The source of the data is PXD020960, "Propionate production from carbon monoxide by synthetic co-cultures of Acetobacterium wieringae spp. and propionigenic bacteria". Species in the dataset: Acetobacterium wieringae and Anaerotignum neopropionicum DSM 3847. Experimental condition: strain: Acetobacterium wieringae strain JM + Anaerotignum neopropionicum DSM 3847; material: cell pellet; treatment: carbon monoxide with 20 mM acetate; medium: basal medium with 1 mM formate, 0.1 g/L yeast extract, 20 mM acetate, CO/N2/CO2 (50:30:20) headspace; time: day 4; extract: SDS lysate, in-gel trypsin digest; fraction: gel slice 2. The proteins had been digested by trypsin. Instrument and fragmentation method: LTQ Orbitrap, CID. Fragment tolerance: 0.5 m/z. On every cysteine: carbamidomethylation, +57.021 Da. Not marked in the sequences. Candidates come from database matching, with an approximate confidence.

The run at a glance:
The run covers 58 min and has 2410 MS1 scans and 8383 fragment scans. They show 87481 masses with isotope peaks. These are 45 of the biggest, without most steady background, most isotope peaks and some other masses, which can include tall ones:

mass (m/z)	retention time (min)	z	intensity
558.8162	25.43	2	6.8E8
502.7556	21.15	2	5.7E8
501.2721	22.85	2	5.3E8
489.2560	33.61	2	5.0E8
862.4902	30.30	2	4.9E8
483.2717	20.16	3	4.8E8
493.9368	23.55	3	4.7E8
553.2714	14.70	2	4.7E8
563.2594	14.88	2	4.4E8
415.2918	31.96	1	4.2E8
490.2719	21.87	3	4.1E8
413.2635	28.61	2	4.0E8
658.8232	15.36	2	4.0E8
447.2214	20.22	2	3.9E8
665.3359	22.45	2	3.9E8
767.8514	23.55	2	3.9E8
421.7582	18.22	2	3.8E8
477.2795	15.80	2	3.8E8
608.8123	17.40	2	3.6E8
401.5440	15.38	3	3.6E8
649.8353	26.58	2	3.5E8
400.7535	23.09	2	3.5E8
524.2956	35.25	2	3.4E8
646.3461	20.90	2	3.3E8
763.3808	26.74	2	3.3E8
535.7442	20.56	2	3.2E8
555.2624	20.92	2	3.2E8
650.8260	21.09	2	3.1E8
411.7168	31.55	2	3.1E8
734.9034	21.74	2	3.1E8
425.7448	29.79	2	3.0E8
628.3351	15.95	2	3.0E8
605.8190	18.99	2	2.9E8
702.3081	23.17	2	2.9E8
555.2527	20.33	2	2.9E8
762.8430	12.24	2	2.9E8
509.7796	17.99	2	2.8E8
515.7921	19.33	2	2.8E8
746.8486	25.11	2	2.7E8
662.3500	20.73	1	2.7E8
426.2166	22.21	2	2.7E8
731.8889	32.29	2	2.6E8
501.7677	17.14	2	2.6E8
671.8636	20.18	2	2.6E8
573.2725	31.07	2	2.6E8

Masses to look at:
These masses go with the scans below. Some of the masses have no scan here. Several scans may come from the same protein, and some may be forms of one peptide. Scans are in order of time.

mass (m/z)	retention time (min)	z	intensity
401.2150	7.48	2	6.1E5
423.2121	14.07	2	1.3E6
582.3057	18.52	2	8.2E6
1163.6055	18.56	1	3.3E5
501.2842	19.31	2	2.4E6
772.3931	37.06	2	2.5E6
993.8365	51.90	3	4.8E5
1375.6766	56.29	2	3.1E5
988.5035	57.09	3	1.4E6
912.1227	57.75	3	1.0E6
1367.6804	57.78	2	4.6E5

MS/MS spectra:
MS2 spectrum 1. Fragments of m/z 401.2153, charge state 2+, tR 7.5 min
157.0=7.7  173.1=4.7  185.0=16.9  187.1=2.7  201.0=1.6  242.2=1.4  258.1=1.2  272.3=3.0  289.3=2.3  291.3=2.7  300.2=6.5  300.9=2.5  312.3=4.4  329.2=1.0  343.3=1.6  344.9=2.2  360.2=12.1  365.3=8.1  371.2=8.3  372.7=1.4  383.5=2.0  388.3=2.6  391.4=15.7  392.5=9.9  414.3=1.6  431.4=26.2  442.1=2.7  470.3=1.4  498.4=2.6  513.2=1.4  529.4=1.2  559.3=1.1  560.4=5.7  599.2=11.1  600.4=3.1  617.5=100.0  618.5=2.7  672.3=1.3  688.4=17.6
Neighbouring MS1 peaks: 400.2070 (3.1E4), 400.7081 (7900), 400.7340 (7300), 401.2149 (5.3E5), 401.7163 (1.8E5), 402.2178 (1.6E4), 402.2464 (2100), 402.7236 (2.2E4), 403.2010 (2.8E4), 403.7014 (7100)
Proposed peptide: IAGEAANR
How sure: very high, 99%
Fragment annotation: {"185.0": "b2", "289.3": "y2", "344.9": "y7(2+)", "360.2": "y3", "371.2": "b4", "431.4": "y4", "442.1": "b5", "560.4": "y5", "599.2": "y6-18 or a7", "617.5": "y6", "618.5": "y6 isotope", "688.4": "y7"}

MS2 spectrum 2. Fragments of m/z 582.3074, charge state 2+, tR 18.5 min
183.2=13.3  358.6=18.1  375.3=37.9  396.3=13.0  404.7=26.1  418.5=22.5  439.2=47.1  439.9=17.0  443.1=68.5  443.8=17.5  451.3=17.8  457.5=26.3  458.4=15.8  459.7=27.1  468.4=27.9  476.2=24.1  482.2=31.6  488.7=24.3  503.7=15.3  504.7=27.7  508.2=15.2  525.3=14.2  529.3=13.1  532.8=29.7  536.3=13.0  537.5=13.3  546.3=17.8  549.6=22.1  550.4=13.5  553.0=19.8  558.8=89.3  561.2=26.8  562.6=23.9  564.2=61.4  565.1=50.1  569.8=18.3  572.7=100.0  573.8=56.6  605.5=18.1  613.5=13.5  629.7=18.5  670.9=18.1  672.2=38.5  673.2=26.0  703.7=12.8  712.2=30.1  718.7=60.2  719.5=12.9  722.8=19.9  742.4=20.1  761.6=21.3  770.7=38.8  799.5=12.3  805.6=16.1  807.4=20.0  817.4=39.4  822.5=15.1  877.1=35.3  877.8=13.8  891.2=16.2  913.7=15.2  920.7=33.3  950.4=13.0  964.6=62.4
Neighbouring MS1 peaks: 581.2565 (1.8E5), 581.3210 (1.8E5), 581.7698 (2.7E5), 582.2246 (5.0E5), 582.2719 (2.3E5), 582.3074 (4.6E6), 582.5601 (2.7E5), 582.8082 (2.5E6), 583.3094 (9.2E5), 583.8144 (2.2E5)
Proposed peptide: AQM[Oxidation]VIETSLR
How sure: very high, 99%
Fragment annotation: {"183.2": "b2-17", "375.3": "y3", "476.2": "y4", "605.5": "y5", "718.7": "y6", "719.5": "y6 isotope", "799.5": "y7-18", "817.4": "y7", "964.6": "y8"}

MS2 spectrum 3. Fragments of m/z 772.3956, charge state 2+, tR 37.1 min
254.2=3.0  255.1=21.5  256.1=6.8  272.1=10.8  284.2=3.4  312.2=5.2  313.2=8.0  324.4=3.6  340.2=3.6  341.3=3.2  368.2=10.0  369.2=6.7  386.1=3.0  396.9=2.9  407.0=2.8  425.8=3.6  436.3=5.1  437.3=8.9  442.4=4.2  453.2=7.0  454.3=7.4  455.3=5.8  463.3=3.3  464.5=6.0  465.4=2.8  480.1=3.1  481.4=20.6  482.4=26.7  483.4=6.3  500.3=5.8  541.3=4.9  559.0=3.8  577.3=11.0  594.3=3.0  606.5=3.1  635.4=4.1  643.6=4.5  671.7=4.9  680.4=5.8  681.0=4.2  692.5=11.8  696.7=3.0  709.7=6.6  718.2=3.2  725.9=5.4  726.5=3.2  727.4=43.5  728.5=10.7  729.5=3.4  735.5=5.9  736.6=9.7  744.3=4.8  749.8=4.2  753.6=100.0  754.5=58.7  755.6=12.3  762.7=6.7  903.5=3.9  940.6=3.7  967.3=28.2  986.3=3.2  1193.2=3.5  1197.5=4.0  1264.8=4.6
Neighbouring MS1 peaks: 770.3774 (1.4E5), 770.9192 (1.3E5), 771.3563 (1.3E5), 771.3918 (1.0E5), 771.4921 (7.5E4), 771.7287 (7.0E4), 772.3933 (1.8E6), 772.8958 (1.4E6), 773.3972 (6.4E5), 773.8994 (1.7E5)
Proposed peptide: KVTTFPLYNEAGGF
How sure: low, 45%
Fragment annotation: {"312.2": "b3-17", "480.1": "y5", "577.3": "b5", "594.3": "y6", "967.3": "y9", "1197.5": "y11-18", "1264.8": "b11"}

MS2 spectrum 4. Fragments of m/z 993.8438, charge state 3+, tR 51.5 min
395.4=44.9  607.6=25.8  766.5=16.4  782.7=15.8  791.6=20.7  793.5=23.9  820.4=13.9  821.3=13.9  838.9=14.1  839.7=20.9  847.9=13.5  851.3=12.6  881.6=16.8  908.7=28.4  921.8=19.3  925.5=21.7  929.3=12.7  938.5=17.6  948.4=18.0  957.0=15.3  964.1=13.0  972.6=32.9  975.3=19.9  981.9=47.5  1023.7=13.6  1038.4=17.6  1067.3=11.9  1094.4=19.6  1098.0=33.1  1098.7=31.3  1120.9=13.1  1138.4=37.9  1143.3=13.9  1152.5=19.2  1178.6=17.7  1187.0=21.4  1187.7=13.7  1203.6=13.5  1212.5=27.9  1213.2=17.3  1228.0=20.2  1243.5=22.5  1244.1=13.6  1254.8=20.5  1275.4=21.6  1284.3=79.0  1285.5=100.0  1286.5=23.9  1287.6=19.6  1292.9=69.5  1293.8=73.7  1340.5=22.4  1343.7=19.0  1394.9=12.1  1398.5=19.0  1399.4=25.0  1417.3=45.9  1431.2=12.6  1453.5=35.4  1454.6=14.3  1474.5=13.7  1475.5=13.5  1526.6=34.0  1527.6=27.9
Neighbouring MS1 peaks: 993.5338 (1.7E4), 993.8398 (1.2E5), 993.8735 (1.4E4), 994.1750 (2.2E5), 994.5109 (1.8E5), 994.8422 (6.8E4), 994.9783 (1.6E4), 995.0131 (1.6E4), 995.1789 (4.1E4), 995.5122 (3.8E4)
Proposed peptide: TKELGPEAVINSTIGALM[Oxidation]DDDGELVTFK
How sure: high, 90%
Fragment annotation: {"395.4": "y3", "607.6": "y5", "791.6": "b16(2+)", "793.5": "y7", "820.4": "y15(2+)", "838.9": "b17-18(2+)", "847.9": "b17(2+)", "921.8": "b18(2+)", "925.5": "b9", "1023.7": "y9", "1038.4": "b10", "1094.4": "b21(2+)", "1138.4": "y10", "1152.5": "b11", "1187.0": "b23(2+)", "1243.5": "b24(2+)", "1254.8": "y24(2+)", "1284.3": "b25-18(2+)", "1285.5": "y11", "1286.5": "y11 isotope", "1292.9": "b25(2+)", "1340.5": "b13", "1343.7": "b26(2+)", "1398.5": "y12", "1417.3": "b27(2+)", "1526.6": "y14", "1527.6": "y14 isotope"}

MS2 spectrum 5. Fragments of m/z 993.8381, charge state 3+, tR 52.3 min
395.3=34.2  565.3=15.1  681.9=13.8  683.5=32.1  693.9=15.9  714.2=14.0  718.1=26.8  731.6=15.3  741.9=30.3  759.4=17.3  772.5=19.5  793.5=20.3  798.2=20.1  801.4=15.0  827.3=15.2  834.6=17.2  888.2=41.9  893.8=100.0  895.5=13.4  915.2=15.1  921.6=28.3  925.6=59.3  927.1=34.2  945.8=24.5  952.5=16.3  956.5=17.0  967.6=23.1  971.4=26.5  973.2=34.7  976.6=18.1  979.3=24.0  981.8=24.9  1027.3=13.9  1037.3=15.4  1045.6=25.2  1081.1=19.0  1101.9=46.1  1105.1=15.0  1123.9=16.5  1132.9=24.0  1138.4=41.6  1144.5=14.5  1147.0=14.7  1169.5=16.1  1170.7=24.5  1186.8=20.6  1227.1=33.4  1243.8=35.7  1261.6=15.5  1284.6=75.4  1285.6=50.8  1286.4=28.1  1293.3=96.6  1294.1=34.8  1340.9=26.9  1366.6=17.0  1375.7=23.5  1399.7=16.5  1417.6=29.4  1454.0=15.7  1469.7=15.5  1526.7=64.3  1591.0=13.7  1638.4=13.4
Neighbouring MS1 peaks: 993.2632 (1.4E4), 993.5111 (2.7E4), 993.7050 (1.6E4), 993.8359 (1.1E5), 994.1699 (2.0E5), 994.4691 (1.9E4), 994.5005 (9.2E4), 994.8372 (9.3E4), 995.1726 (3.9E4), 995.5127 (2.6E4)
The same precursor as scan 4. Recurring here: scan 4's b24(2+), b25(2+), b27(2+), y3, y7, y10, y11 and y14.
Proposed peptide: TKELGPEAVINSTIGALM[Oxidation]DDDGELVTFK
How sure: very high, 99%
Fragment annotation: {"395.3": "y3", "793.5": "y7", "921.6": "b18(2+)", "925.6": "b9", "971.4": "y18(2+)", "979.3": "b19(2+)", "1138.4": "y10", "1243.8": "b24(2+)", "1285.6": "y11", "1286.4": "y11 isotope", "1293.3": "b25(2+)", "1375.7": "y26(2+)", "1417.6": "b27(2+)", "1469.7": "y13", "1526.7": "y14"}

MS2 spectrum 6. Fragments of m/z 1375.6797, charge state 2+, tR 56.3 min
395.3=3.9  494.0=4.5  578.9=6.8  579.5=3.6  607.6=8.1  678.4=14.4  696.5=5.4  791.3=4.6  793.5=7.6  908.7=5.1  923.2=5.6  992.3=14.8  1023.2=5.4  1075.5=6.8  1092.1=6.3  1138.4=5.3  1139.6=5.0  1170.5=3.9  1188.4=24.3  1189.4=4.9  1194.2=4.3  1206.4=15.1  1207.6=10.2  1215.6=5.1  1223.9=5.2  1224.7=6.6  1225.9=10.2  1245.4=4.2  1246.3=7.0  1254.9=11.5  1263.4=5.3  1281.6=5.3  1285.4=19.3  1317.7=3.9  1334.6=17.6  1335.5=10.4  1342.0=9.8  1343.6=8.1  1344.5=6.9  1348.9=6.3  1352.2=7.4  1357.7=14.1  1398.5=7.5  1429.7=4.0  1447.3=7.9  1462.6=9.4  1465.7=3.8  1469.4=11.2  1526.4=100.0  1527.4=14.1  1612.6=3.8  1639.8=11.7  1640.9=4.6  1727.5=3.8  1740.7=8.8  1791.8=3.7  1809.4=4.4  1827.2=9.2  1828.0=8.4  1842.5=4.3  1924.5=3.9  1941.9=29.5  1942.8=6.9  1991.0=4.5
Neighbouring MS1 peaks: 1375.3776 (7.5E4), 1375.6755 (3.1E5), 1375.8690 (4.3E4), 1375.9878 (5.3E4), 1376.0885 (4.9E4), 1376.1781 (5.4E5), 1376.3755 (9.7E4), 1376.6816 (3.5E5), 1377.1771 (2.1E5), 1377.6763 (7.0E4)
Against scan 5, this peptide measures about 229.15 Da lighter. The peaks in common include scan 5's y3, y7, y10, y11, y13 and y14. Shifted by that mass: scan 5's b9 to 696.5 (b7 here).
Proposed peptide: ELGPEAVINSTIGALM[Oxidation]DDDGELVTFK
How sure: very high, 99%
Fragment annotation: {"395.3": "y3", "607.6": "y5", "678.4": "b7-18", "696.5": "b7", "791.3": "b8-18", "793.5": "y7", "992.3": "b10-18", "1138.4": "y10", "1206.4": "b12-18", "1224.7": "b12", "1225.9": "y23(2+)", "1254.9": "y24(2+)", "1281.6": "b13", "1285.4": "y11", "1334.6": "b14-18", "1335.5": "b14-18 isotope", "1398.5": "y12", "1465.7": "b15", "1469.4": "y13", "1526.4": "y14", "1527.4": "y14 isotope", "1612.6": "b16", "1639.8": "y15", "1640.9": "y15 isotope", "1740.7": "y16", "1941.9": "y18", "1942.8": "y18 isotope"}

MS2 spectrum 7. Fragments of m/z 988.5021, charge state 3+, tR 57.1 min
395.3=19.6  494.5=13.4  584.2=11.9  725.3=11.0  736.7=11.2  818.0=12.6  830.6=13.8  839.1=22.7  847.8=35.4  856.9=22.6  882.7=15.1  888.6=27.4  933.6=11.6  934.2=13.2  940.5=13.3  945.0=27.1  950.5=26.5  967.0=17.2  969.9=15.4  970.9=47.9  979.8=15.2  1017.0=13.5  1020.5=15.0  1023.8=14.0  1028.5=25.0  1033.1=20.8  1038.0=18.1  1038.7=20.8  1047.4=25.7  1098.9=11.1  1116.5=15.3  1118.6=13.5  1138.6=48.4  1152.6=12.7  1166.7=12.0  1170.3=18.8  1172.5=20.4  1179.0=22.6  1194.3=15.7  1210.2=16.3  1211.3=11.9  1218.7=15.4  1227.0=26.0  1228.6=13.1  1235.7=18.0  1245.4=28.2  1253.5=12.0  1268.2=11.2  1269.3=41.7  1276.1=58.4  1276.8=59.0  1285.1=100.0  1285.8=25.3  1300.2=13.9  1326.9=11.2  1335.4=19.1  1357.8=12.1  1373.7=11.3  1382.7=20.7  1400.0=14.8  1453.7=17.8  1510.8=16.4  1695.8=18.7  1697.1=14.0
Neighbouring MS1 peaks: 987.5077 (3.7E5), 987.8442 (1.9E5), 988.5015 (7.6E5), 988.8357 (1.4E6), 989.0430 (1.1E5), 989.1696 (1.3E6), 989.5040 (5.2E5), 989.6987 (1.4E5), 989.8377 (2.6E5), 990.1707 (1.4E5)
Against scan 5, the neutral mass is about 16.01 Da lighter. The peaks in common include scan 5's y3 and y10. Shifted by that mass, divided by the ion's charge: scan 5's b19(2+) to 970.9, b24(2+) to 1235.7, b25(2+) to 1285.1, y13 to 1453.7.
Proposed peptide: TKELGPEAVINSTIGALMDDDGELVTFK
How sure: very high, 99%
Fragment annotation: {"395.3": "y3", "494.5": "y4", "839.1": "b17-18(2+)", "847.8": "b17(2+)", "970.9": "b19(2+)", "1028.5": "b20(2+)", "1038.7": "b10", "1138.6": "y10", "1152.6": "b11", "1179.0": "b23(2+)", "1235.7": "b24(2+)", "1276.1": "b25-18(2+)", "1285.1": "b25(2+)", "1326.9": "b26-18(2+)", "1382.7": "y12", "1453.7": "y13", "1510.8": "b15 or y14"}

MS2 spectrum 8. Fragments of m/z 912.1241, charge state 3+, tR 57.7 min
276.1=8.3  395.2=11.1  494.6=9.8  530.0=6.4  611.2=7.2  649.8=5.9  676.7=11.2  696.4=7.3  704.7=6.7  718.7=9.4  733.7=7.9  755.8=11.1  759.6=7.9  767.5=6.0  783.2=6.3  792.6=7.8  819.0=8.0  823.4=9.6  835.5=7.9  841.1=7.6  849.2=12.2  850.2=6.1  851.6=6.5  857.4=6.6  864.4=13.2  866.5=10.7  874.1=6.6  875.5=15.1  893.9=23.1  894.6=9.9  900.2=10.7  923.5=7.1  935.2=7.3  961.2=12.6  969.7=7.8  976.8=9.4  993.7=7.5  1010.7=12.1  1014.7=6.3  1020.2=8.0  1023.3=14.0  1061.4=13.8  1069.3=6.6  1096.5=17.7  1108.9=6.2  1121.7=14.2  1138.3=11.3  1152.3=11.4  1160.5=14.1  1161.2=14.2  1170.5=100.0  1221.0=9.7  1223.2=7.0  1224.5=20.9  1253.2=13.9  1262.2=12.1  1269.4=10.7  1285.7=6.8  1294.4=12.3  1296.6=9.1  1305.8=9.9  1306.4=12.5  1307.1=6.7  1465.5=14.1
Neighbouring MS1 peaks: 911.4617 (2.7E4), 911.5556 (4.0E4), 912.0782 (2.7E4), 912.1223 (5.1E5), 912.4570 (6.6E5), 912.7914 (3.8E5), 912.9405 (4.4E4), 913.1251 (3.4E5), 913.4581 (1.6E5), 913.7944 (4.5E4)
Relative to scan 6, this peptide measures about 15.99 Da lighter. Recurring here: that scan's b7, b12, b15, y3 and y10. Shifted by that mass: that scan's y11 to 1269.4.
Proposed peptide: ELGPEAVINSTIGALMDDDGELVTFK
How sure: high, 90%
Fragment annotation: {"276.1": "y2-18", "395.2": "y3", "676.7": "b14(2+)", "696.4": "b7", "755.8": "y14(2+)", "923.5": "b9", "1020.2": "y19(2+)", "1023.3": "y9", "1069.3": "y20(2+)", "1138.3": "y10", "1160.5": "y22-18(2+)", "1170.5": "b23(2+)", "1221.0": "b24(2+)", "1224.5": "b12", "1269.4": "y11", "1285.7": "b25-18(2+)", "1465.5": "b15"}

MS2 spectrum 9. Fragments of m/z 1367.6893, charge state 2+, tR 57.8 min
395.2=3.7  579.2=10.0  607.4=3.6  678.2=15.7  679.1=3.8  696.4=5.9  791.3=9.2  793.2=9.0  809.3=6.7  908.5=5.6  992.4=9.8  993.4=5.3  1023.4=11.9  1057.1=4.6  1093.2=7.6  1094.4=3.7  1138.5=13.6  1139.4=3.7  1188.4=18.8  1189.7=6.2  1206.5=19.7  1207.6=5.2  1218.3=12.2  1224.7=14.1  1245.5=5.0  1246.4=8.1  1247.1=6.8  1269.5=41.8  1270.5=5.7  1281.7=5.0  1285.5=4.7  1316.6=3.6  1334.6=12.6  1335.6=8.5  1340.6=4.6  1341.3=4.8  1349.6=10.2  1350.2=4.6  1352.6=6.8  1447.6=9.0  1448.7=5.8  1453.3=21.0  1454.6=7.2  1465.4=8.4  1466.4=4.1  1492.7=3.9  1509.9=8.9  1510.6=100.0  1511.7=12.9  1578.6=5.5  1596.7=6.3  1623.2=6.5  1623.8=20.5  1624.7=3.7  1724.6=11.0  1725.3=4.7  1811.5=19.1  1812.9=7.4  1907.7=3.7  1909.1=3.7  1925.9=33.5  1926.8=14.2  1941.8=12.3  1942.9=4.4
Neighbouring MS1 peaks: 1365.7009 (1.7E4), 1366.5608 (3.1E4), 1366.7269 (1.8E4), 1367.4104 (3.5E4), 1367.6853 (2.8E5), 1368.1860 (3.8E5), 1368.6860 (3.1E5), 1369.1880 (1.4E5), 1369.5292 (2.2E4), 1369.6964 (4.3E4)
Same neutral mass as scan 8, in a different charge state and at about the same time. The peaks in common include scan 8's b7, b12, b15, y3, y9, y10 and y11.
Proposed peptide: ELGPEAVINSTIGALMDDDGELVTFK
How sure: high, 90%
Fragment annotation: {"395.2": "y3", "579.2": "b6-18", "607.4": "y5", "678.2": "b7-18", "679.1": "b7-18 isotope", "696.4": "b7", "791.3": "b8-18", "793.2": "y7", "809.3": "b8", "908.5": "y8", "992.4": "b10-18", "1023.4": "y9", "1094.4": "b11-17", "1138.5": "y10", "1139.4": "y10 isotope", "1206.5": "b12-18", "1218.3": "y23(2+)", "1224.7": "b12", "1246.4": "y24(2+)", "1269.5": "y11", "1270.5": "y11 isotope", "1281.7": "b13", "1334.6": "b14-18", "1352.6": "b14", "1447.6": "b15-18", "1453.3": "y13", "1465.4": "b15", "1466.4": "b15 isotope", "1492.7": "y14-18", "1510.6": "y14", "1511.7": "y14 isotope", "1578.6": "b16-18", "1596.7": "b16", "1623.8": "y15", "1624.7": "y15 isotope", "1724.6": "y16", "1811.5": "y17", "1907.7": "y18-18", "1925.9": "y18", "1926.8": "y18 isotope", "1941.8": "b19", "1942.9": "b19 isotope"}

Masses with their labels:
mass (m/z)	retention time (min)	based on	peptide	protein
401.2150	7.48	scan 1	IAGEAANR	Aminotransferase class I/II-fold pyridoxal phosphate-dependent enzyme (A0ABY6HB71)
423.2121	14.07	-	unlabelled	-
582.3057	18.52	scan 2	AQM[Oxidation]VIETSLR	Aminotransferase class I/II-fold pyridoxal phosphate-dependent enzyme (A0ABY6HB71)
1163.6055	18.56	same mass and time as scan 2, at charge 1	AQM[Oxidation]VIETSLR	Aminotransferase class I/II-fold pyridoxal phosphate-dependent enzyme (A0ABY6HB71)
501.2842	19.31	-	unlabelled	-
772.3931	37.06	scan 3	KVTTFPLYNEAGGF (only a guess)	Aminotransferase class I/II-fold pyridoxal phosphate-dependent enzyme (A0ABY6HB71), if the peptide is right
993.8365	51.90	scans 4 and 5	TKELGPEAVINSTIGALM[Oxidation]DDDGELVTFK	Aminotransferase class I/II-fold pyridoxal phosphate-dependent enzyme (A0ABY6HB71)
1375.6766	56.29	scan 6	ELGPEAVINSTIGALM[Oxidation]DDDGELVTFK	Aminotransferase class I/II-fold pyridoxal phosphate-dependent enzyme (A0ABY6HB71)
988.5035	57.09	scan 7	TKELGPEAVINSTIGALMDDDGELVTFK	Aminotransferase class I/II-fold pyridoxal phosphate-dependent enzyme (A0ABY6HB71)
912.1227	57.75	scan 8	ELGPEAVINSTIGALMDDDGELVTFK	Aminotransferase class I/II-fold pyridoxal phosphate-dependent enzyme (A0ABY6HB71)
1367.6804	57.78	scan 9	ELGPEAVINSTIGALMDDDGELVTFK	Aminotransferase class I/II-fold pyridoxal phosphate-dependent enzyme (A0ABY6HB71)

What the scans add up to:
- Scans 1, 2, 4, 5, 6, 7, 8 and 9: 4 peptides of Aminotransferase class I/II-fold pyridoxal phosphate-dependent enzyme (LNN31_13345, A0ABY6HB71). These scans cover residues 4-13 and 23-58 of its 418 residues. Scan 3 may belong here too.